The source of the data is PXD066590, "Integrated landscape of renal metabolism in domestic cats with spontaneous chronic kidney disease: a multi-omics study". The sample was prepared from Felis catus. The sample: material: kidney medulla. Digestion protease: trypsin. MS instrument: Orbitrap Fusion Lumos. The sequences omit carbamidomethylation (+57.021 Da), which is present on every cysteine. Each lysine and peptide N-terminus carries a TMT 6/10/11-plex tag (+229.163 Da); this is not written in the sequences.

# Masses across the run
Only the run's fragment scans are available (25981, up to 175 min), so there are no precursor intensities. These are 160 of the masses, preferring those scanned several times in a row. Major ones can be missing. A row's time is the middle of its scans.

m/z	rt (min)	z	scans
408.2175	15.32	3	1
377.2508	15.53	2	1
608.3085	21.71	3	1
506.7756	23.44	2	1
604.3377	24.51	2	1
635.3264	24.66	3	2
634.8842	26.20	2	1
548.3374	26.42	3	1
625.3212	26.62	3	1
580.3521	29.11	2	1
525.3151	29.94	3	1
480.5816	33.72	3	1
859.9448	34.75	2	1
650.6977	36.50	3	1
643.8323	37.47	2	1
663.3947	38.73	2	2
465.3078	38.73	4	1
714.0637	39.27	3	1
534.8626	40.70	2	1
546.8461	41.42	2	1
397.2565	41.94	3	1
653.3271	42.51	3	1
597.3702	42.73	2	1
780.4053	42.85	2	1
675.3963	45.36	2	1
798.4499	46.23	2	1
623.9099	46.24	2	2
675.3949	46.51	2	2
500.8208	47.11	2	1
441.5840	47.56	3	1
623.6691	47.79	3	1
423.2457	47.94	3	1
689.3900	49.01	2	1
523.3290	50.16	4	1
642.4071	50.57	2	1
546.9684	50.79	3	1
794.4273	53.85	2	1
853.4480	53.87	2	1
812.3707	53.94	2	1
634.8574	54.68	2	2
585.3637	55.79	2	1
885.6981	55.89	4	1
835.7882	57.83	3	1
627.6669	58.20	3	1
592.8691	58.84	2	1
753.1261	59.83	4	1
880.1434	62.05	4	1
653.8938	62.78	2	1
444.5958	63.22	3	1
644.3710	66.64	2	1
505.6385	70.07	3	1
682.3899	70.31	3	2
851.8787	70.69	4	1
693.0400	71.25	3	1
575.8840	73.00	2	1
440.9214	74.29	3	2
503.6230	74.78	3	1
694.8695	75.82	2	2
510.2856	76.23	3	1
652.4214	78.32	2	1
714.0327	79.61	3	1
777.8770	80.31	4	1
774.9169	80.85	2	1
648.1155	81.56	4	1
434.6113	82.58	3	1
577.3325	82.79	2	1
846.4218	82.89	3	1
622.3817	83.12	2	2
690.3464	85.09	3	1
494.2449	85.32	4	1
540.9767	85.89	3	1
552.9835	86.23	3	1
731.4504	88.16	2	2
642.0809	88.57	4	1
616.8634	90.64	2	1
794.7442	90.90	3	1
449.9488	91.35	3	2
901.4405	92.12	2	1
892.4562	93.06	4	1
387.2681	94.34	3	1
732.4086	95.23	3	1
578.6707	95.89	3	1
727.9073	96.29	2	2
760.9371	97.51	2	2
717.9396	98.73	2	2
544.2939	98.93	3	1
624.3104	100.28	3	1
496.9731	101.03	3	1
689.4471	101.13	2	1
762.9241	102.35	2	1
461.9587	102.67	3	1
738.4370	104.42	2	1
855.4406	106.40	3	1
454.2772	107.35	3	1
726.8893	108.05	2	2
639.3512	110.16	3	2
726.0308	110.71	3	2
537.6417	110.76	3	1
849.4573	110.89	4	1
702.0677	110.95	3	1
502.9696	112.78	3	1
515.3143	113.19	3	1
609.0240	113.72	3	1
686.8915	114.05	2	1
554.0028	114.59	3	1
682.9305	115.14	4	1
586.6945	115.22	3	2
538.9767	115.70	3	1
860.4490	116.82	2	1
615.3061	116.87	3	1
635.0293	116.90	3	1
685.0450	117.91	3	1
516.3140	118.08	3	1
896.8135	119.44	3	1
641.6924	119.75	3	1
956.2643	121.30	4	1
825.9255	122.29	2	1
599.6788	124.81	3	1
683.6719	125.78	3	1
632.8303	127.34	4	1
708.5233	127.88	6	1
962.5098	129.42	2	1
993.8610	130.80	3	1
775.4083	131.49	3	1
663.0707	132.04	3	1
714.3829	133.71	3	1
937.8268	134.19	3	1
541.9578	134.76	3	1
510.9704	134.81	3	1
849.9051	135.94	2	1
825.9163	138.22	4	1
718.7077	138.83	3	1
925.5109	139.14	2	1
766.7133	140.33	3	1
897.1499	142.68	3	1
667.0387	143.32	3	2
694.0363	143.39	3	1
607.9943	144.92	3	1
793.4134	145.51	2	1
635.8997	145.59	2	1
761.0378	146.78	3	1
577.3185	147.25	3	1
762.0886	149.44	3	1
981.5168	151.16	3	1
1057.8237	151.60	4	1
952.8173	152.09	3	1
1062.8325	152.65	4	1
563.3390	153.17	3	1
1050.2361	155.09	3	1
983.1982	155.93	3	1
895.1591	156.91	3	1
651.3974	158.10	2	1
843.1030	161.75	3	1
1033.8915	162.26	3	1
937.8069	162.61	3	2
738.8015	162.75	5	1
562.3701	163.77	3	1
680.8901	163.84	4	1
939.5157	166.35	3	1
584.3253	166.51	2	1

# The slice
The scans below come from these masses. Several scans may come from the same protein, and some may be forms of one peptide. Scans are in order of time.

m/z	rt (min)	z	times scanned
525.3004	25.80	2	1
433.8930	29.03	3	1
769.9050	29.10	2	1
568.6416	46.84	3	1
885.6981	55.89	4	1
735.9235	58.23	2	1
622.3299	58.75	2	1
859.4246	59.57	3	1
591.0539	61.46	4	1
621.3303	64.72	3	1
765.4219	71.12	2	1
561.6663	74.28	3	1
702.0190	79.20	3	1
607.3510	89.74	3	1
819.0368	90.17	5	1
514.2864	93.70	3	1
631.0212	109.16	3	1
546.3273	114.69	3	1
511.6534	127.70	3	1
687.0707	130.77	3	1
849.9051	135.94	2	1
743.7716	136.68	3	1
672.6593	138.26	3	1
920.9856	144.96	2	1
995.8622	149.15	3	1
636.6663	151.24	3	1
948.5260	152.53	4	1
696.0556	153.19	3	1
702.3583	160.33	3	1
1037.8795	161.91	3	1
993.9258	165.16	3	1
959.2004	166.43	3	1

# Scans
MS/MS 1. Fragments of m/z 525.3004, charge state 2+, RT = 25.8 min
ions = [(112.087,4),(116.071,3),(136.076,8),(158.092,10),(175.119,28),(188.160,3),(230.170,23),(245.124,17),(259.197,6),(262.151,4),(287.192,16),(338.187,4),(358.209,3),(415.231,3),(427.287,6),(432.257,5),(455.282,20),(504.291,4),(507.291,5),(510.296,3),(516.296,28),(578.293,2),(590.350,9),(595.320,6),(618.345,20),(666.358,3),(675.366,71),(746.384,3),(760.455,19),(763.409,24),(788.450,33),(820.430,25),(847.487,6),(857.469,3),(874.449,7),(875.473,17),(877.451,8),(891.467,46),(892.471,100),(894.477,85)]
Peak annotations: y1 +R at 175.12 | y2 +S at 262.15 | y4 +GL at 432.26 | y5 +Y at 595.32 | y6 +A at 666.36 | y7 +P at 763.41 | b1 +G at 287.19 | b3 +PA at 455.28 | b4 +Y at 618.35 | b5 +G at 675.37 | b6 +L at 788.45 | y1-NH3 at 158.09 | y2-NH3 at 245.12 | y3-NH3 at 358.21 | y4-NH3 at 415.23 | y5-NH3 at 578.29 | y7-NH3 at 746.38 | b7-H2O at 857.47 | a1 at 259.20 | a3 at 427.29 | a4 at 590.35 | a6 at 760.46 | precursor-H2O++ at 516.30 | immonium R-NH3 at 112.09 | immonium Y at 136.08 | whole tag at 230.17
Peptide: GPAYGLSR 0.99
Protein: Transgelin (TAGLN2, A0ABI7XMM5)

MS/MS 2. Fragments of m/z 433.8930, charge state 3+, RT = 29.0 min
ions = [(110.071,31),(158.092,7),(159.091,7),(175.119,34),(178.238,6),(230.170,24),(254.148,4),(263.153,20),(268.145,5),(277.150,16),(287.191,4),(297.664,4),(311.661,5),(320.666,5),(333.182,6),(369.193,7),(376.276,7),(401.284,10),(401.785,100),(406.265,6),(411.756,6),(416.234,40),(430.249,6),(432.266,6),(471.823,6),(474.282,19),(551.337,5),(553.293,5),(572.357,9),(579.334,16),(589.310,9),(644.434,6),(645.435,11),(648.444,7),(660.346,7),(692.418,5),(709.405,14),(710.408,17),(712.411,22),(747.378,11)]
Peak annotations: y1 +R at 175.12 | y3 +WL at 474.28 | y4 +D at 589.31 | y5 +A at 660.35 | y6 +S at 747.38 | b2 +AD at 416.23 | b3 +H at 553.29 | b3++ at 277.15 | b4++ +S at 320.67 | y1-NH3 at 158.09 | b3-H2O++ at 268.15 | b4-H2O++ at 311.66 | immonium H at 110.07 | immonium W at 159.09 | whole tag at 230.17
Peptide: ADHSADWLR 0.99
Protein: Acyl-coenzyme A diphosphatase NUDT19 (NUDT19, A0ABI7W7I0)

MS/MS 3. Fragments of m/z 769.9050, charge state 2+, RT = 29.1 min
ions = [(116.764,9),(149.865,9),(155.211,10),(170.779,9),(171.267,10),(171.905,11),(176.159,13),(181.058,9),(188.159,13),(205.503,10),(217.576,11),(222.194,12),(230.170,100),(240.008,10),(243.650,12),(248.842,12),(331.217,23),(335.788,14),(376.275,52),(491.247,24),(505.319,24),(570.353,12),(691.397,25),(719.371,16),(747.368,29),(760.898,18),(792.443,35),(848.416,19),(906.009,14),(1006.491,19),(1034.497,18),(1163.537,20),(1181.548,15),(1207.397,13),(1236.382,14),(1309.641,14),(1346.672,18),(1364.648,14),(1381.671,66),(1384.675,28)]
Peak annotations: y1 +K at 376.28 | y2 +E at 505.32 | y3 +W at 691.40 | y4 +T at 792.44 | b1 +T at 331.22 | b2 +C at 491.25 | b4 +QQ at 747.37 | b5 +T at 848.42 | b6 +W at 1034.50 | b7 +E at 1163.54 | a4 at 719.37 | a6 at 1006.49 | precursor-H2O++ at 760.90 | whole tag at 230.17
Peptide: TCQQTWEK 0.99
Protein: V-type proton ATPase subunit C (ATP6V1C1, A0ABI7Y5Y2)

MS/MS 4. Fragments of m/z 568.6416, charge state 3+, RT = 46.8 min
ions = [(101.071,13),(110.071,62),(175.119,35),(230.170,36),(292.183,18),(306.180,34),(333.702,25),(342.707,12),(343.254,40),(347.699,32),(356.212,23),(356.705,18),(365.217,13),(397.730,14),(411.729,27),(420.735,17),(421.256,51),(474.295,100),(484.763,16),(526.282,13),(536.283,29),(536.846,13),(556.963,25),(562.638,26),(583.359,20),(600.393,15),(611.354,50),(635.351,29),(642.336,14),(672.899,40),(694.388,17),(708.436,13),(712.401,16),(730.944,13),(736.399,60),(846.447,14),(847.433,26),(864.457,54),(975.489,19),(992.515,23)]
Peak annotations: y1 +R at 175.12 | y3 +FV at 421.26 | y4 +D at 536.28 | y5 +V at 635.35 | y6 +T at 736.40 | y7 +Q at 864.46 | y8 +Q at 992.52 | b1 +L at 343.25 | b2 +M at 474.30 | b3 +H at 611.35 | b3++ at 306.18 | b4 +T at 712.40 | b4++ at 356.71 | b5++ +Q at 420.74 | b6++ +Q at 484.76 | b9++ +TVD at 642.34 | y7-H2O at 846.45 | y7-NH3 at 847.43 | y8-NH3 at 975.49 | b4-H2O at 694.39 | b4-H2O++ at 347.70 | b5-H2O++ at 411.73 | b7-H2O++ at 526.28 | a3 at 583.36 | precursor-H2O+++ at 562.64 | immonium Q at 101.07 | immonium H at 110.07 | whole tag at 230.17
Peptide: LMHTQQTVDFVR 0.99
Protein: Inositol oxygenase (MIOX, A0ABI7ZJD1)

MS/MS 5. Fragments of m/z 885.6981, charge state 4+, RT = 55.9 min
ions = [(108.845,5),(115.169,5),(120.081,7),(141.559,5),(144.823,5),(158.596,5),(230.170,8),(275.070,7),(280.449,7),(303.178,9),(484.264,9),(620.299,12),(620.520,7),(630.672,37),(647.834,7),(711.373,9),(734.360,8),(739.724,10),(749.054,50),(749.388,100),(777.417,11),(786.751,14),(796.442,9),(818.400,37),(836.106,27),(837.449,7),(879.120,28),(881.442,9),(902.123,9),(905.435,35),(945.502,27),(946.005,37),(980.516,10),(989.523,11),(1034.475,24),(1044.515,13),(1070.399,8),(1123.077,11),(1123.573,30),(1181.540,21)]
Peak annotations: y2 +QR at 303.18 | y5 +TSE at 620.30 | y7 +PT at 818.40 | y8 +S at 905.44 | y9 +E at 1034.48 | y10 +F at 1181.54 | b13++ at 945.50 | b13+++ at 630.67 | b17++ at 1123.08 | b17+++ at 749.05 | b18+++ +I at 786.75 | immonium F at 120.08 | whole tag at 230.17 | b17+++ 13C at 749.39 | b13++ 13C at 946.01 | b17++ 13C at 1123.57
Peptide: TSNSDRETKLPSDSPGNIFESPTTSEQR at M+1 0.90
Protein: LPS responsive beige-like anchor protein (LRBA, A0ABI7YHW0)

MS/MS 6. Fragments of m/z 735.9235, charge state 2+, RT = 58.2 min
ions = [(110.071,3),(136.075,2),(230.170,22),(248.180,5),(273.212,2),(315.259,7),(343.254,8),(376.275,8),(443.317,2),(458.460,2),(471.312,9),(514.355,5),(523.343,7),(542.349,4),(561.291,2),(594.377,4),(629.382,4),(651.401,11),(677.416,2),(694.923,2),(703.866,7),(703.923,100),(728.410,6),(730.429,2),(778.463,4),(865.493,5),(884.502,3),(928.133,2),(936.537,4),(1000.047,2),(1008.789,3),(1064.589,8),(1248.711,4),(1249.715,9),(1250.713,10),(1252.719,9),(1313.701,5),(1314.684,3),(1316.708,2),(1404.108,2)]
Peak annotations: y1 +K at 376.28 | y2 +F at 523.34 | y3 +A at 594.38 | b1 +I at 343.25 | b2 +Q at 471.31 | b3 +A at 542.35 | b4 +S at 629.38 | b5 +T at 730.43 | y4-CH4SO at 677.42 | y5-CH4SO at 778.46 | y6-CH4SO at 865.49 | y7-CH4SO at 936.54 | y8-CH4SO at 1064.59 | b7-CH4SO at 884.50 | a1 at 315.26 | a2 at 443.32 | a3 at 514.36 | precursor-CH4SO++ at 703.92 | whole tag at 230.17
Peptide: IQASTM[+15.9949]AFK 0.99
Protein: Transgelin (TAGLN2, A0ABI7XMM5)

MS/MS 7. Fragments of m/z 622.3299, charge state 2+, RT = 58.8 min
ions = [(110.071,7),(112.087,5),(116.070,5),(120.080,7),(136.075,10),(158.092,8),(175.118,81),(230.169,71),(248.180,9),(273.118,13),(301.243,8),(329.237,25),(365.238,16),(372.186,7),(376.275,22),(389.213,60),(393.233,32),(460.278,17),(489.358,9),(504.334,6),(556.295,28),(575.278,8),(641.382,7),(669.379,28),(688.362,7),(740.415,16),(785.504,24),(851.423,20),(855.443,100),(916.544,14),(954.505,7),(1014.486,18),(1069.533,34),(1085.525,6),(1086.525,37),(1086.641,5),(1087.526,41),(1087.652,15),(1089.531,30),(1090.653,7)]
Peak annotations: y1 +R at 175.12 | y3 +VD at 389.21 | y5 +AD at 575.28 | y6 +L at 688.36 | y7 +Y at 851.42 | b1 +Y at 393.23 | b2 +Y at 556.30 | b3 +L at 669.38 | b4 +A at 740.42 | b5 +D at 855.44 | b6 +V at 954.51 | b7 +D at 1069.53 | y1-NH3 at 158.09 | y2-NH3 at 273.12 | y3-NH3 at 372.19 | a1 at 365.24 | a3 at 641.38 | immonium R-NH3 at 112.09 | immonium Y at 136.08 | whole tag at 230.17
Peptide: YYLADVDR 0.99
Protein: Guanine nucleotide-binding protein subunit alpha (GNA11, A0ABI8ARB3)

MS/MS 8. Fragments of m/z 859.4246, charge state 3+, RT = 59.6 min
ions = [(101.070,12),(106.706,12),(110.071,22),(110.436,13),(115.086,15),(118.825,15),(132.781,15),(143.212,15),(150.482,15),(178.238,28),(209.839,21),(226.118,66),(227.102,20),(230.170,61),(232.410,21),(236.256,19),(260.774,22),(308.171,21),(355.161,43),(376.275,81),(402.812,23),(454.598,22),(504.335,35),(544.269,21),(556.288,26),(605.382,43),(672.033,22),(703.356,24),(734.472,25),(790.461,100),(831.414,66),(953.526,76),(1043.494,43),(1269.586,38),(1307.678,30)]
Peak annotations: -
Peptide: unidentified

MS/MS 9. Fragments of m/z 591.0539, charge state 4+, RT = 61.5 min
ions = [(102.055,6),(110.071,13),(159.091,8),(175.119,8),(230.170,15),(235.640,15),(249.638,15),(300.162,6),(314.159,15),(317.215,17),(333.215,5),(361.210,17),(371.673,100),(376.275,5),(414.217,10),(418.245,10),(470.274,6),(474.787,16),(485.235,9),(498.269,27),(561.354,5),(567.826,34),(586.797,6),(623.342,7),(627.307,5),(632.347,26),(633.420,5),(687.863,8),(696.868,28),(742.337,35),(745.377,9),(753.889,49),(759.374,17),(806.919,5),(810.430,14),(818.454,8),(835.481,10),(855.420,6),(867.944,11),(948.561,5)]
Peak annotations: y1 +R at 175.12 | y3 +KT at 633.42 | y3++ at 317.22 | y5 +SD at 835.48 | y5++ at 418.25 | y6 +I at 948.56 | y6++ at 474.79 | y7++ +W at 567.83 | y8++ +E at 632.35 | y9++ +E at 696.87 | y10++ +N at 753.89 | y11++ +I at 810.43 | y12++ +D at 867.94 | b1 +M at 361.21 | b2 +H at 498.27 | b2++ at 249.64 | b3 +E at 627.31 | b3++ at 314.16 | b4 +D at 742.34 | b4++ at 371.67 | b5 +I at 855.42 | b6++ +N at 485.24 | y5-NH3 at 818.45 | y8-H2O++ at 623.34 | y9-H2O++ at 687.86 | y10-NH3++ at 745.38 | a1 at 333.22 | a2 at 470.27 | precursor-NH3++++ at 586.80 | immonium E at 102.06 | immonium H at 110.07 | immonium W at 159.09 | whole tag at 230.17
Peptide: MHEDINEEWISDKTR 0.99
Protein: NADH-ubiquinone oxidoreductase 75 kDa subunit, mitochondrial (NDUFS1, A0ABI7ZB33)

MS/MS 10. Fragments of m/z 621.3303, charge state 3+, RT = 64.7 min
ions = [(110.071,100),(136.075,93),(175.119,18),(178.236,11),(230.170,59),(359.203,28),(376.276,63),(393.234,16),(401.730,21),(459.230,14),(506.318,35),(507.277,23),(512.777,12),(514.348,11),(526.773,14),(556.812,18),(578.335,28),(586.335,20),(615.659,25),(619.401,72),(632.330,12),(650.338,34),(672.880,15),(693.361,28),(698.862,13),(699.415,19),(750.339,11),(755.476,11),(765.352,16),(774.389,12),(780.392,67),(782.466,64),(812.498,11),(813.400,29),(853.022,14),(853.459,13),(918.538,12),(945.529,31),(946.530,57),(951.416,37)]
Peak annotations: y1 +K at 376.28 | y3 +SD at 578.34 | y4 +D at 693.36 | y5 +S at 780.39 | y6++ +H at 459.23 | b1 +Y at 393.23 | b2 +L at 506.32 | b3 +L at 619.40 | b4 +Y at 782.47 | b5 +Y at 945.53 | precursor-NH3+++ at 615.66 | immonium H at 110.07 | immonium Y at 136.08 | whole tag at 230.17
Peptide: YLLYYHSDSDK 0.99
Protein: Ig-like domain-containing protein (A0ABI7XR15)

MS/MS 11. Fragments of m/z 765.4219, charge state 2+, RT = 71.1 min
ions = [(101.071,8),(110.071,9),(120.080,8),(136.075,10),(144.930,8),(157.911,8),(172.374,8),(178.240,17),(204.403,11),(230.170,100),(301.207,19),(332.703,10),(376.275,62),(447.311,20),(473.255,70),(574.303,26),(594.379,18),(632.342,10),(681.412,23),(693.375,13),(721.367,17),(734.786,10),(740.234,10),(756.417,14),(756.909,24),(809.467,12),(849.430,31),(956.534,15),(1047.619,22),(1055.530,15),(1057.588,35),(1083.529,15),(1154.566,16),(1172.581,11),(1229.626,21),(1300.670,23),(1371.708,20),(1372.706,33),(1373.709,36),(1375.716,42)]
Peak annotations: y1 +K at 376.28 | y2 +A at 447.31 | y3 +F at 594.38 | y4 +S at 681.41 | y5 +Q at 809.47 | y6 +F at 956.53 | y7 +T at 1057.59 | y9 +GD at 1229.63 | b1 +A at 301.21 | b3 +GD at 473.26 | b4 +T at 574.30 | b5 +F at 721.37 | b6 +Q at 849.43 | b8 +SF at 1083.53 | b9 +A at 1154.57 | a5 at 693.38 | a8 at 1055.53 | precursor-H2O++ at 756.42 | precursor-NH3++ at 756.91 | immonium Q at 101.07 | immonium F at 120.08 | whole tag at 230.17
Peptide: AGDTFQSFAK 0.99
Protein: Deoxyribonuclease-2-alpha (DNASE2, A0ABI8ARS7)

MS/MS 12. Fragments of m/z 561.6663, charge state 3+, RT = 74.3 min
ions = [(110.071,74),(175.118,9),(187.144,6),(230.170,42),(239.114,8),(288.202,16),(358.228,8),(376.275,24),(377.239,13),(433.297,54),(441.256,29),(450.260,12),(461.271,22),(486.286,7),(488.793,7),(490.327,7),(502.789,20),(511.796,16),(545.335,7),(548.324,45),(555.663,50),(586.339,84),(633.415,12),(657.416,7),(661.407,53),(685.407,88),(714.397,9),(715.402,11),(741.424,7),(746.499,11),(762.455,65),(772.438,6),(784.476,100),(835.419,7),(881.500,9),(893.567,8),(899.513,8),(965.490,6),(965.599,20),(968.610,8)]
Peak annotations: y1 +K at 376.28 | y2 +G at 433.30 | y3 +D at 548.32 | y4 +L at 661.41 | y5 +T at 762.46 | y6 +H at 899.51 | y6++ at 450.26 | b1 +Q at 358.23 | b3 +LD at 586.34 | b4 +V at 685.41 | b5 +V at 784.48 | b6++ +H at 461.27 | b7++ +T at 511.80 | y6-H2O at 881.50 | y6-H2O++ at 441.26 | b7-H2O++ at 502.79 | a4 at 657.42 | precursor-H2O+++ at 555.66 | int(HT) at 239.11 | immonium H at 110.07 | whole tag at 230.17
Peptide: QLDVVHTLDGK 0.99
Protein: E3 UFM1-protein ligase 1 (UFL1, A0ABI7WWD3)

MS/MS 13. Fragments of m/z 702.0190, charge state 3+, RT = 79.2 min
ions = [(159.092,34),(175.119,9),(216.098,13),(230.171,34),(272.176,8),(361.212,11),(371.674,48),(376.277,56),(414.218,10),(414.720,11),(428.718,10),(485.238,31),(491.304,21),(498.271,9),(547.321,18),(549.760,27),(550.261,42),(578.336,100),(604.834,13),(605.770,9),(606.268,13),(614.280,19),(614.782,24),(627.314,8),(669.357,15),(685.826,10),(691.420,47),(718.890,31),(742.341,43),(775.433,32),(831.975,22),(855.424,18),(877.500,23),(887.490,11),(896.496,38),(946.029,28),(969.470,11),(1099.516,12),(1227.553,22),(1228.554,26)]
Compared with scan 9, the neutral mass is about 257.15 Da lighter. Recurring here: that scan's b1, b2, b3, b4, b4++, b5 and b6++. Moved by the same mass: scan 9's y3 to 376.28 (y1 here), y5 to 578.34 (y3 here), y6 to 691.42 (y4 here).
Peak annotations: y1 +K at 376.28 | y2 +D at 491.30 | y3 +S at 578.34 | y4 +I at 691.42 | y5 +W at 877.50 | b1 +M at 361.21 | b2 +H at 498.27 | b3 +E at 627.31 | b4 +D at 742.34 | b4++ at 371.67 | b5 +I at 855.42 | b6 +N at 969.47 | b6++ at 485.24 | b7++ +E at 549.76 | b8 +E at 1227.55 | b8++ at 614.28 | b8-NH3++ at 605.77 | immonium W at 159.09 | whole tag at 230.17 | b8-NH3++ 13C at 606.27 | b8++ 13C at 614.78 | b8 13C at 1228.55
Peptide: MHEDINEEWISDK 0.99
Protein: NADH-ubiquinone oxidoreductase 75 kDa subunit, mitochondrial (NDUFS1, A0ABI7ZB33)

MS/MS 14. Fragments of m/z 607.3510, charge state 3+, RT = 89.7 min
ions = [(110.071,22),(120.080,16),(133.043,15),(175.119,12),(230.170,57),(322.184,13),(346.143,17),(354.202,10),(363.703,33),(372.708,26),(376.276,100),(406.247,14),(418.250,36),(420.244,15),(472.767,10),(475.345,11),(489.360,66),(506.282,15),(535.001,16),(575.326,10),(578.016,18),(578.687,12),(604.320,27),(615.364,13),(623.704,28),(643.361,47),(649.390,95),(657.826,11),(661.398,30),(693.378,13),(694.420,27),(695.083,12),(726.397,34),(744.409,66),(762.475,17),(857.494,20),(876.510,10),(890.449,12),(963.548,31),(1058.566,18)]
Peak annotations: y1 +K at 376.28 | y2 +L at 489.36 | y3 +C at 649.39 | y4 +L at 762.48 | y5 +N at 876.51 | y6 +S at 963.55 | b2 +TS at 418.25 | b4 +PQ at 643.36 | b5 +T at 744.41 | b6 +L at 857.49 | b8 +SN at 1058.57 | b5-H2O at 726.40 | a4 at 615.36 | immonium C(cam) at 133.04 | whole tag at 230.17
Peptide: TSPQTLSNLCLK 0.99
Protein: a variant or close relative of Protein argonaute-2 (AGO2, A0ABI7WFL5)

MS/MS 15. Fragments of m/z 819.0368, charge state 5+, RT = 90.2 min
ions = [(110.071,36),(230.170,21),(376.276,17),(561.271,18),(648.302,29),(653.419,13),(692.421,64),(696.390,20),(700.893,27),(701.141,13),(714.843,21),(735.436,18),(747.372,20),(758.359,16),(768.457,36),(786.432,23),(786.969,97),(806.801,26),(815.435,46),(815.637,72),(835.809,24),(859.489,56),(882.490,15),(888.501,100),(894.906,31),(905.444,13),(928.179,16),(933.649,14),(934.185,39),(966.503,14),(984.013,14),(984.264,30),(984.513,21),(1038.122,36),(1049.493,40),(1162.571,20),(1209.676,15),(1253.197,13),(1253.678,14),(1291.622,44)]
Peak annotations: y1 +K at 376.28 | y4 +SIK at 933.65 | y7++ +SWV at 653.42 | y12++ at 1038.12 | y12+++ at 692.42 | y13+++ +E at 735.44 | y14+++ +V at 768.46 | y15+++ +D at 806.80 | y16+++ +S at 835.81 | y17+++ +A at 859.49 | y18+++ +S at 888.50 | y19+++ +H at 934.19 | b3 +SED at 561.27 | b4 +S at 648.30 | b5 +V at 747.37 | b7 +TG at 905.44 | b9 +SG at 1049.49 | b10 +L at 1162.57 | b11 +E at 1291.62 | b12++ +H at 714.84 | b13++ +S at 758.36 | b16++ +ASD at 894.91 | precursor-H2O^5 at 815.44 | precursor-NH3^5 at 815.64 | immonium H at 110.07 | whole tag at 230.17
Peptide: SEDSVTGSGLEHSASDVEPGKEESWVSIKK 0.99
Protein: A kinase-anchoring proteins AKAP-5 and AKAP-12 calmodulin (CaM)-binding domain-containing protein (AKAP12, A0ABI7Y1Y1)

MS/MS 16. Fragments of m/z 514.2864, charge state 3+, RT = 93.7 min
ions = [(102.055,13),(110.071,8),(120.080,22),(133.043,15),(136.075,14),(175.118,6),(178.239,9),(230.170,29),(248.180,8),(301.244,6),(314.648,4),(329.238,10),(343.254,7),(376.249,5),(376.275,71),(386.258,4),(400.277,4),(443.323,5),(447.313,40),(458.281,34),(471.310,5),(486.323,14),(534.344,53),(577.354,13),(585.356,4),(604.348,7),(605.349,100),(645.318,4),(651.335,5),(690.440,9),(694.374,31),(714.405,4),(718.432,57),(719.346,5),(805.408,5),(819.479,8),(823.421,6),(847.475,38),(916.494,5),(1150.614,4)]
Peak annotations: y1 +K at 376.28 | y2 +A at 447.31 | y3 +S at 534.34 | y4 +C at 694.37 | y5 +E at 823.42 | b1 +V at 329.24 | b2 +E at 458.28 | b3 +F at 605.35 | b4 +L at 718.43 | b5 +E at 847.48 | y5-H2O at 805.41 | a1 at 301.24 | a3 at 577.35 | a4 at 690.44 | a5 at 819.48 | immonium E at 102.06 | immonium F at 120.08 | immonium C(cam) at 133.04 | whole tag at 230.17
Peptide: VEFLECSAK 0.99
Protein: Signal recognition particle receptor subunit beta (SRPRB, A0ABI7XYM7)

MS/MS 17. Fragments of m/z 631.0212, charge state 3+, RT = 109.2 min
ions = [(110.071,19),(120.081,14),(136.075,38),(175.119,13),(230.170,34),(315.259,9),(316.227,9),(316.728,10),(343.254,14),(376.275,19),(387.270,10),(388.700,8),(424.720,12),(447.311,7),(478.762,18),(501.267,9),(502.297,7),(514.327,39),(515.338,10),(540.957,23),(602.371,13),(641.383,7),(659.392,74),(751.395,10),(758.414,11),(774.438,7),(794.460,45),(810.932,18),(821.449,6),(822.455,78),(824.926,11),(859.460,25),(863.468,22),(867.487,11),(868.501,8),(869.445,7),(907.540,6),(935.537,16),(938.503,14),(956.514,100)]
Peak annotations: y1 +R at 175.12 | y3 +VL at 387.27 | y4 +D at 502.30 | y6 +QQ at 758.41 | y7 +T at 859.46 | y8 +P at 956.51 | y8++ at 478.76 | b1 +I at 343.25 | b3 +AT at 515.34 | b4 +S at 602.37 | b5 +G at 659.39 | b6 +Y at 822.46 | b7 +L at 935.54 | y8-H2O at 938.50 | b5-H2O at 641.38 | a1 at 315.26 | a6 at 794.46 | a7 at 907.54 | immonium Y at 136.08 | whole tag at 230.17
Peptide: IATSGYLPTQQDVLR 0.99
Protein: Guanine nucleotide-binding protein subunit alpha (GNA11, A0ABI8ARB3)

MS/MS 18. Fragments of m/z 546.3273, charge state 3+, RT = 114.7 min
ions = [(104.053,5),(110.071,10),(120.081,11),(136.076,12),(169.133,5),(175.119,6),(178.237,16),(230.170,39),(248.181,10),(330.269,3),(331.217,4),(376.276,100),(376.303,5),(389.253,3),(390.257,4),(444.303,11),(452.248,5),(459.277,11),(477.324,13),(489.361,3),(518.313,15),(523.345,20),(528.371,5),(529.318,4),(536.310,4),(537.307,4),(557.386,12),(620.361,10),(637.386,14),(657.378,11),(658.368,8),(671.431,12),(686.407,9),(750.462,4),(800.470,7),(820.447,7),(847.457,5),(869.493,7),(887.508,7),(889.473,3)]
Peak annotations: y1 +K at 376.28 | y2 +F at 523.35 | y3 +N at 637.39 | y4 +L at 750.46 | b1 +T at 331.22 | b2 +I at 444.30 | b3 +I at 557.39 | b4 +N at 671.43 | b5 +E at 800.47 | b6 +S at 887.51 | y3-NH3 at 620.36 | b6-H2O at 869.49 | immonium F at 120.08 | whole tag at 230.17
Peptide: TIINESLNFK 0.99
Protein: non-specific serine/threonine protein kinase (LRRK2, A0ABI7Z8W9)

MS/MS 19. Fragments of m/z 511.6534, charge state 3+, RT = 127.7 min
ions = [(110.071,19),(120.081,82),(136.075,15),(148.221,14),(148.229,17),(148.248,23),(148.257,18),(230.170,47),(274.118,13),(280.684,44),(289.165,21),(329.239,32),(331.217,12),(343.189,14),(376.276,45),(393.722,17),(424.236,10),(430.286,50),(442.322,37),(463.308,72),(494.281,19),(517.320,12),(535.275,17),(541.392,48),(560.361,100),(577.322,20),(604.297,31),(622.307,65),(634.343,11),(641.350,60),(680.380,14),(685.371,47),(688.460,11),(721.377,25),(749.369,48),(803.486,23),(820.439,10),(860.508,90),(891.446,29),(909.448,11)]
Peak annotations: y1 +K at 376.28 | y2 +S at 463.31 | y3 +P at 560.36 | y3++ at 280.68 | b1 +V at 329.24 | b2 +I at 442.32 | b3 +V at 541.39 | b4 +F at 688.46 | b5 +D at 803.49 | b6 +G at 860.51 | immonium F at 120.08 | whole tag at 230.17
Peptide: VIVFDGIPSK 0.99
Protein: ATP binding cassette subfamily E member 1 (PSMC3, A0ABI7VRY4)

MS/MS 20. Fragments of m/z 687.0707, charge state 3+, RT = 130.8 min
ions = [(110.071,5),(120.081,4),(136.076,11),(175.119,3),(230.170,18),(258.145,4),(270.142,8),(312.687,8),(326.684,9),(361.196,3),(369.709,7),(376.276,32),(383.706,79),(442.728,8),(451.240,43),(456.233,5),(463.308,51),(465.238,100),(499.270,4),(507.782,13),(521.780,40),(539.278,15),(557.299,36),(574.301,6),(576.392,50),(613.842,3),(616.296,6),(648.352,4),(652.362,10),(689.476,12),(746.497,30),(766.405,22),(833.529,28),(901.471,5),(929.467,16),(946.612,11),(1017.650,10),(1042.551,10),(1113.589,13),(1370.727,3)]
Peak annotations: y1 +K at 376.28 | y2 +S at 463.31 | y3 +L at 576.39 | y4 +I at 689.48 | y5 +G at 746.50 | y6 +S at 833.53 | y7 +L at 946.61 | y8 +A at 1017.65 | b3 +GHD at 539.28 | b3++ at 270.14 | b4 +I at 652.36 | b4++ at 326.68 | b5 +N at 766.41 | b5++ at 383.71 | b6 +Y at 929.47 | b6++ at 465.24 | b7 +L at 1042.55 | b7++ at 521.78 | b8 +A at 1113.59 | b8++ at 557.30 | b9++ +L at 613.84 | b11 +SG at 1370.73 | b6-H2O++ at 456.23 | b10-H2O++ at 648.35 | a6 at 901.47 | int(LSG) at 258.15 | immonium H at 110.07 | immonium Y at 136.08 | whole tag at 230.17
Peptide: GHDINYLALSGILSK 0.99
Protein: Alpha-methylacyl-CoA racemase (SLC45A2, A0ABI7Y157)

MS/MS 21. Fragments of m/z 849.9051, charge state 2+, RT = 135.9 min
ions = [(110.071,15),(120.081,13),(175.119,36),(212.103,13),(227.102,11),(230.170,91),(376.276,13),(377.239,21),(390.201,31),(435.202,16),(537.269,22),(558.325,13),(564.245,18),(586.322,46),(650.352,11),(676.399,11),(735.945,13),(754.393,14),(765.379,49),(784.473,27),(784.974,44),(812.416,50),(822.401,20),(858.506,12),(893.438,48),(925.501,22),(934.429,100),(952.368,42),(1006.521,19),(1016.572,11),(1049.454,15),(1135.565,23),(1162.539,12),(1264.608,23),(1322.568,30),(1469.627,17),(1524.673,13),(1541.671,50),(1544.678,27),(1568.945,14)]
Peak annotations: y1 +R at 175.12 | y3 +ME at 435.20 | y4 +E at 564.25 | y8 at 934.43 | y9 +D at 1049.45 | y10 +L at 1162.54 | y11 +C at 1322.57 | b1 +F at 377.24 | b2 +C at 537.27 | b3 +L at 650.35 | b4 +D at 765.38 | b5 +G at 822.40 | b6 +A at 893.44 | b7 +L at 1006.52 | b8 +E at 1135.57 | b9 +E at 1264.61 | immonium F at 120.08 | whole tag at 230.17
Peptide: FCLDGALEEMER 0.99
Protein: Acyl-coenzyme A diphosphatase NUDT19 (NUDT19, A0ABI7W7I0)

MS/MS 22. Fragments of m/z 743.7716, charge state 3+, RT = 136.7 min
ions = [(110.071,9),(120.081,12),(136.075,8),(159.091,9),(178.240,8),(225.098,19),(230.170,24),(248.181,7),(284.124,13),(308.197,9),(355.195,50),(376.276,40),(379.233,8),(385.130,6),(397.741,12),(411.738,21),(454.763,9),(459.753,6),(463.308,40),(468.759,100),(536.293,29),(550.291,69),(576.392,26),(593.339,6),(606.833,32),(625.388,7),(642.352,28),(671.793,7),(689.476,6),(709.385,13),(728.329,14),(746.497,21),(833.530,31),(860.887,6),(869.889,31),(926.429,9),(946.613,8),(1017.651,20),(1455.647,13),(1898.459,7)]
Relative to scan 20, the neutral mass is about 170.10 Da heavier. The peaks in common include that scan's y1, y2, y3, y4, y5, y6, y7 and y8. Shifted by that mass, divided by the ion's charge: that scan's b3 to 709.39 (b5 here), b3++ to 355.20 (b5++ here), b4++ to 411.74 (b6++ here), b5++ to 468.76 (b7++ here), b6++ to 550.29 (b8++ here).
Peak annotations: y1 +K at 376.28 | y2 +S at 463.31 | y3 +L at 576.39 | y4 +I at 689.48 | y5 +G at 746.50 | y6 +S at 833.53 | y7 +L at 946.61 | y8 +A at 1017.65 | b5 at 709.39 | b5++ at 355.20 | b6++ +I at 411.74 | b7++ +N at 468.76 | b8++ +Y at 550.29 | b9++ +L at 606.83 | b10++ +A at 642.35 | b7-H2O++ at 459.75 | immonium H at 110.07 | immonium Y at 136.08 | whole tag at 230.17
Peptide: VAGHDINYLALSGILSK 0.99
Protein: Alpha-methylacyl-CoA racemase (SLC45A2, A0ABI7Y157)

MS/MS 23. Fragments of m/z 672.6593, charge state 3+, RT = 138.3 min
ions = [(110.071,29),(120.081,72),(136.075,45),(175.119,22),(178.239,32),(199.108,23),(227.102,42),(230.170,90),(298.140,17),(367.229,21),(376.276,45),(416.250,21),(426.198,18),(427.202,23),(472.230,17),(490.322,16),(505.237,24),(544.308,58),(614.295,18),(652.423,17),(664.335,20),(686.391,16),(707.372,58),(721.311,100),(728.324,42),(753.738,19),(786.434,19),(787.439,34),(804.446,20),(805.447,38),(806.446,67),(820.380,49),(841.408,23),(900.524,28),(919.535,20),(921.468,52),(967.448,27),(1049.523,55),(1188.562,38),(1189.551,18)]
Peak annotations: y1 +R at 175.12 | y5 at 505.24 | y7 +SE at 721.31 | y8 +V at 820.38 | y9 +F at 967.45 | b1 +W at 416.25 | b2 +Q at 544.31 | b3 +Y at 707.37 | b4 +V at 806.45 | b5 +D at 921.47 | b6 +Q at 1049.52 | y13-NH3++ at 728.32 | immonium F at 120.08 | immonium Y at 136.08 | whole tag at 230.17
Peptide: WQYVDQFVSESEGGR 0.99
Protein: PDZ domain-containing protein (USH1C, A0ABI7XVH8)

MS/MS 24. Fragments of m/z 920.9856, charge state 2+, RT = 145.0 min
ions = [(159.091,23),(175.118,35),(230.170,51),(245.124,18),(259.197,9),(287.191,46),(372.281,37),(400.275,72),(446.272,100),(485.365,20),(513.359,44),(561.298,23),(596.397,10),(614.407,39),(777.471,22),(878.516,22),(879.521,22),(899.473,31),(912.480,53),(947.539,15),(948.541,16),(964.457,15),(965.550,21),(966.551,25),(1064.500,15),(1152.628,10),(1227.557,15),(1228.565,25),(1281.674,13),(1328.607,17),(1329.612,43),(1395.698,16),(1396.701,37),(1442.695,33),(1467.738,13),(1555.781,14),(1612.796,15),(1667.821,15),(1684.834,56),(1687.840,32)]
Peak annotations: y1 +R at 175.12 | y4 +ALS at 446.27 | y5 +D at 561.30 | y9 at 1064.50 | y10 +Y at 1227.56 | y11 +T at 1328.61 | b1 +G at 287.19 | b2 +L at 400.28 | b3 +L at 513.36 | b4 +T at 614.41 | b5 +Y at 777.47 | b6 +T at 878.52 | b7 +S at 965.55 | b10 +WED at 1395.70 | y2-NH3 at 245.12 | b4-H2O at 596.40 | b7-H2O at 947.54 | a1 at 259.20 | a2 at 372.28 | a3 at 485.37 | precursor-NH3++ at 912.48 | immonium W at 159.09 | whole tag at 230.17 | b6 13C at 879.52 | b7-H2O 13C at 948.54 | b7 13C at 966.55
Peptide: GLLTYTSWEDALSR 0.99
Protein: NADH-ubiquinone oxidoreductase 75 kDa subunit, mitochondrial (NDUFS1, A0ABI7ZB33)

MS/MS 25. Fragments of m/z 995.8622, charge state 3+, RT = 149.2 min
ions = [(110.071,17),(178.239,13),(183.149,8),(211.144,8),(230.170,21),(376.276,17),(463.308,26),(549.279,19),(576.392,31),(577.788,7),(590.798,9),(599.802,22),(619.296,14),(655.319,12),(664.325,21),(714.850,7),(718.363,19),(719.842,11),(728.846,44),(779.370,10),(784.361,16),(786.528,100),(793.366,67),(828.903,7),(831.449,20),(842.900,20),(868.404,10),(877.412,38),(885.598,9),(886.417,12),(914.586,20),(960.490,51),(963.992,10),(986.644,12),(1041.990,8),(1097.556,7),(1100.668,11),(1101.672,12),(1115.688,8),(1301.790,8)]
Peak annotations: y1 +K at 376.28 | y2 +S at 463.31 | y3 +L at 576.39 | y5 +PI at 786.53 | y6 +V at 885.60 | y7 +T at 986.64 | y8 +E at 1115.69 | y10 +SV at 1301.79 | b3 +MEE at 619.30 | b4 +V at 718.36 | b5 +L at 831.45 | b6 +E at 960.49 | b7 +H at 1097.56 | b7++ at 549.28 | b8++ +T at 599.80 | b9++ +E at 664.33 | b10++ +E at 728.85 | b11++ +E at 793.37 | b12++ +V at 842.90 | b13++ +S at 886.42 | b8-H2O++ at 590.80 | b9-H2O++ at 655.32 | b10-H2O++ at 719.84 | b11-H2O++ at 784.36 | b13-H2O++ at 877.41 | b16-H2O++ at 1041.99 | int(PI-CO) at 183.15 | int(PI) at 211.14 | immonium H at 110.07 | whole tag at 230.17
Peptide: MEEVLEHTEEEVSVETVPILSK 0.99
Protein: A kinase-anchoring proteins AKAP-5 and AKAP-12 calmodulin (CaM)-binding domain-containing protein (AKAP12, A0ABI7Y1Y1)

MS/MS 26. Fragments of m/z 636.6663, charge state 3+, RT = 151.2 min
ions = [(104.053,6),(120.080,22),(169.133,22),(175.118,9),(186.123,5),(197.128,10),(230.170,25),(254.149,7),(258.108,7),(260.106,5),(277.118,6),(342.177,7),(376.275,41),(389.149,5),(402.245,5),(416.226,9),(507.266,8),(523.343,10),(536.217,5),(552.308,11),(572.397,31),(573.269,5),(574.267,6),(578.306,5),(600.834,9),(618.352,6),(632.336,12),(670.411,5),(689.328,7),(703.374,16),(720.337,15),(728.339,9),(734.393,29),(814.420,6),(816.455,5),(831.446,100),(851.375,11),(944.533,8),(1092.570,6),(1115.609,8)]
Peak annotations: -
Peptide: unassigned

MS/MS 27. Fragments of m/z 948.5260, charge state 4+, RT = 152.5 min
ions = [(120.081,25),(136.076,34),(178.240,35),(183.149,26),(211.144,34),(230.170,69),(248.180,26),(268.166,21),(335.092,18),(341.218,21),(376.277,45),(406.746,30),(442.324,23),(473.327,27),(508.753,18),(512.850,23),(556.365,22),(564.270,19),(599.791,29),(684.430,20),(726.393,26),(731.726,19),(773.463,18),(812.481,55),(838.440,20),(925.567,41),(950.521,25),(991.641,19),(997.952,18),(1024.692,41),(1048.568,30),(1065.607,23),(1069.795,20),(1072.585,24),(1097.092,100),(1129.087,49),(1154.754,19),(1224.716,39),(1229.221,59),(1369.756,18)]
Peak annotations: y17++ at 1129.09 | b2 +LV at 442.32 | b3 +N at 556.37 | b4 +Q at 684.43 | b5 +Q at 812.48 | b6 +L at 925.57 | b9 +LAD at 1224.72 | y17-CH4SO++ at 1097.09 | immonium F at 120.08 | immonium Y at 136.08 | whole tag at 230.17
Peptide: LVNQQLLADPLVPPQLTIKDFYM[+15.9949]TDSISR at M+1 0.85
Protein: NADH-ubiquinone oxidoreductase 75 kDa subunit, mitochondrial (NDUFS1, A0ABI7ZB33)

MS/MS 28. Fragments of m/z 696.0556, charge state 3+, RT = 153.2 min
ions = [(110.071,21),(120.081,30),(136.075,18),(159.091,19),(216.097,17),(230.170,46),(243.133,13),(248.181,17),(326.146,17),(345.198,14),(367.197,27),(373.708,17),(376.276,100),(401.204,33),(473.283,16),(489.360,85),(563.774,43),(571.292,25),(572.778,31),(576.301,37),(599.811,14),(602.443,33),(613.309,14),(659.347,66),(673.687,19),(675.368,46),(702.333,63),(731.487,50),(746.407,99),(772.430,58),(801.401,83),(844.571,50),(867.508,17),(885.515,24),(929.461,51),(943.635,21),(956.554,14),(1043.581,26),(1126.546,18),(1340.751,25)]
Peak annotations: y5 at 473.28 | y7 +GE at 659.35 | y8 +I at 772.43 | y9 +L at 885.52 | y10 +A at 956.55 | y14 at 1340.75 | b3 +MSQ at 576.30 | b4 +V at 675.37 | b5 +A at 746.41 | b8 +PSL at 1043.58 | y9-H2O at 867.51 | whole tag at 230.17
Peptide: MSQVAPSLSALIGEAVGAR 0.99
Protein: Nucleolar protein 56 (NOP56, A0ABI7Z0S6)
Probably co-isolated: DPEMVQNTVLELIK [z=3] - y1 at 376.28 | y2 at 489.36 | b3 at 571.29 | y3 at 602.44 | b4 at 702.33 | y4 at 731.49 | b5 at 801.40 | y5 at 844.57 | b6 at 929.46 | y6 at 943.64

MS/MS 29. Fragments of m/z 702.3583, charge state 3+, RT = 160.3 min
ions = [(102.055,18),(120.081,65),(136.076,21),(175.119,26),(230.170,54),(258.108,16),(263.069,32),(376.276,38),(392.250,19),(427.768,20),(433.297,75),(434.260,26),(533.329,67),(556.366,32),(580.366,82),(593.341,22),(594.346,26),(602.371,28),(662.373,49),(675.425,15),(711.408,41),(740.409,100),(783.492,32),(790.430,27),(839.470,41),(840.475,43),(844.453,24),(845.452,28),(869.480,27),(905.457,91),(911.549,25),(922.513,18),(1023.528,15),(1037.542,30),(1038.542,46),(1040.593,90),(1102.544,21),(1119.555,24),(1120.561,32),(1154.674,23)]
Peak annotations: y1 +R at 175.12 | y5 at 593.34 | y6 +F at 740.41 | y7 +V at 839.47 | b2 +FG at 434.26 | b3 +V at 533.33 | b4 +E at 662.37 | b5 +Q at 790.43 | b6 +D at 905.46 | b8 +VD at 1119.56 | y8-CH4SO at 922.51 | y9-CH4SO at 1037.54 | immonium E at 102.06 | immonium F at 120.08 | whole tag at 230.17 | y7 13C at 840.48 | b8 13C at 1120.56
Peptide: FGVEQDVDM[+15.9949]VFASFIR 0.99
Protein: Pyruvate kinase PKM (PKM, P11979)

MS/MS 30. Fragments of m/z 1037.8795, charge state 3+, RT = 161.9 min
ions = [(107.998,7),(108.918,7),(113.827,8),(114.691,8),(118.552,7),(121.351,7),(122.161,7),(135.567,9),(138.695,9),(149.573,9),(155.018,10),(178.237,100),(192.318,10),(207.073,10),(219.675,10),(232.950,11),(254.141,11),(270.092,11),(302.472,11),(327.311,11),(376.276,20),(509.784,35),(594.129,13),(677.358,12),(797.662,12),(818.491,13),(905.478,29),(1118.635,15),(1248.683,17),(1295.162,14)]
Peak annotations: y1 +K at 376.28 | y5 at 818.49 | b5 at 677.36 | b7 +VE at 905.48 | b10 +LVM at 1248.68
Peptide: SSSSVVELVMLLCSQEWQNSIQK at M+1 0.60
Protein: LPS responsive beige-like anchor protein (LRBA, A0ABI7YHW0), if the peptide is right

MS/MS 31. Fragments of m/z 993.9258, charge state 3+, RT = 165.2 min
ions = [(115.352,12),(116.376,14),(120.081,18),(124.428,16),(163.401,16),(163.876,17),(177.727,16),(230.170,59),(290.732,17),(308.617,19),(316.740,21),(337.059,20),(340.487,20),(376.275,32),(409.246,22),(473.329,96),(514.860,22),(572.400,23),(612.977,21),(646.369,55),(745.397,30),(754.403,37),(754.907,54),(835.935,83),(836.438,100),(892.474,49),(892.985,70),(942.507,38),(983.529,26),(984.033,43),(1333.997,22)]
Peak annotations: y1 +K at 376.28 | y2 +P at 473.33 | y3 +V at 572.40 | b3++ +KDD at 409.25 | b7++ at 646.37 | b9++ +SE at 754.40 | b10++ +Y at 835.94 | b11++ +L at 892.47 | b9-H2O++ at 745.40 | b13-H2O++ at 983.53 | b13-NH3++ at 984.03 | immonium F at 120.08 | whole tag at 230.17 | b9++ 13C at 754.91 | b10++ 13C at 836.44
Peptide: KDDFVLDSEYLVTLLVVVPK 0.90
Protein: V-type proton ATPase subunit C (ATP6V1C1, A0ABI7Y5Y2)

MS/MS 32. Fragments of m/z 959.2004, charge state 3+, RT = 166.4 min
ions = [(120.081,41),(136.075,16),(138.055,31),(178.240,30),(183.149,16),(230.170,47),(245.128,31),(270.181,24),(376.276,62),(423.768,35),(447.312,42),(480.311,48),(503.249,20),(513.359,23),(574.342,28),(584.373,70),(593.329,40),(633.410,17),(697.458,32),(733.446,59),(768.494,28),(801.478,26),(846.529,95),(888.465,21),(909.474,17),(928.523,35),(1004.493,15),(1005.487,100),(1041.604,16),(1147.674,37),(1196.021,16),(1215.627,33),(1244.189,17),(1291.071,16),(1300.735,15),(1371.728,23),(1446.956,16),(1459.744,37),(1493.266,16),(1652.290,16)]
Peak annotations: y1 +K at 376.28 | y3 +GC at 593.33 | y7 at 1005.49 | y7++ at 503.25 | y9 +PI at 1215.63 | y11 +PF at 1459.74 | b3 +ALV at 513.36 | b5 +YG at 733.45 | b6 +I at 846.53 | b9 +LMG at 1147.67 | int(PF) at 245.13 | int(VAV) at 270.18 | immonium F at 120.08 | immonium Y at 136.08 | whole tag at 230.17
Peptide: ALVYGILMGVAVPFPIPEADGCK 0.90
Protein: NPC intracellular cholesterol transporter 2 (NPC2, M3X1L5)

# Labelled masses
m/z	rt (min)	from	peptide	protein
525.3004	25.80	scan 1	GPAYGLSR	TAGLN2
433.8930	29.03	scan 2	ADHSADWLR	NUDT19
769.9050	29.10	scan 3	TCQQTWEK	ATP6V1C1
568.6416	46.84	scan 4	LMHTQQTVDFVR	MIOX
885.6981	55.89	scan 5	TSNSDRETKLPSDSPGNIFESPTTSEQR at M+1	LRBA
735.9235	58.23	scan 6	IQASTM[+15.9949]AFK	TAGLN2
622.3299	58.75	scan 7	YYLADVDR	GNA11
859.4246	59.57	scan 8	not assigned	-
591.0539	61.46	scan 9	MHEDINEEWISDKTR	NDUFS1
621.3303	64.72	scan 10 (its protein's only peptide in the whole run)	YLLYYHSDSDK	Ig-like domain-containing protein (A0ABI7XR15) (rests on one peptide)
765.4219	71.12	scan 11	AGDTFQSFAK	DNASE2
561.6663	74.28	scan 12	QLDVVHTLDGK	UFL1
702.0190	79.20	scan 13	MHEDINEEWISDK	NDUFS1
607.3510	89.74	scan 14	TSPQTLSNLCLK	a variant or close relative of AGO2
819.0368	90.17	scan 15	SEDSVTGSGLEHSASDVEPGKEESWVSIKK	AKAP12
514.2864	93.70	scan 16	VEFLECSAK	SRPRB
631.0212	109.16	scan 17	IATSGYLPTQQDVLR	GNA11
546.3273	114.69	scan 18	TIINESLNFK	LRRK2
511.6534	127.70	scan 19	VIVFDGIPSK	PSMC3
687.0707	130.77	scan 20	GHDINYLALSGILSK	SLC45A2
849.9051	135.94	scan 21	FCLDGALEEMER	NUDT19
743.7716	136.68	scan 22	VAGHDINYLALSGILSK	SLC45A2
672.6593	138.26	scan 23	WQYVDQFVSESEGGR	USH1C
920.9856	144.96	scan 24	GLLTYTSWEDALSR	NDUFS1
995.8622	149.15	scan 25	MEEVLEHTEEEVSVETVPILSK	AKAP12
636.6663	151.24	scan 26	not assigned	-
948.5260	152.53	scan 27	LVNQQLLADPLVPPQLTIKDFYM[+15.9949]TDSISR at M+1	NDUFS1
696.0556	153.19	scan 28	MSQVAPSLSALIGEAVGAR	NOP56
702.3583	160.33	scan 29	FGVEQDVDM[+15.9949]VFASFIR	PKM
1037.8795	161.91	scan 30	SSSSVVELVMLLCSQEWQNSIQK at M+1 (uncertain)	LRBA, if the peptide is right
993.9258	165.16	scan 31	KDDFVLDSEYLVTLLVVVPK	ATP6V1C1
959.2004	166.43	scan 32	ALVYGILMGVAVPFPIPEADGCK	NPC2

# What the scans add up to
- Scans 1 and 6: 2 peptides of Transgelin (TAGLN2, A0ABI7XMM5). These scans cover residues 73-80 and 148-156 of its 267 residues.
- Scans 2 and 21: 2 peptides of Acyl-coenzyme A diphosphatase NUDT19 (NUDT19, A0ABI7W7I0). These scans cover residues 67-75 and 272-283 of its 368 residues.
- Scans 3 and 31: 2 peptides of V-type proton ATPase subunit C (ATP6V1C1, A0ABI7Y5Y2). These scans cover residues 14-21 and 172-191 of its 439 residues.
- Scans 7 and 17: 2 peptides of Guanine nucleotide-binding protein subunit alpha (GNA11, A0ABI8ARB3). These scans cover residues 186-208 of its 386 residues.
- Scans 9, 13, 24 and 27: 4 peptides of NADH-ubiquinone oxidoreductase 75 kDa subunit, mitochondrial (NDUFS1, A0ABI7ZB33). These scans cover residues 241-255, 276-289 and 638-666 of its 691 residues.
- Scans 15 and 25: 2 peptides of A kinase-anchoring proteins AKAP-5 and AKAP-12 calmodulin (CaM)-binding domain-containing protein (AKAP12, A0ABI7Y1Y1). These scans cover residues 674-703 and 1137-1158 of its 1675 residues.
- Scans 20 and 22: 2 peptides of Alpha-methylacyl-CoA racemase (SLC45A2, A0ABI7Y157). These scans cover residues 119-135 of its 362 residues.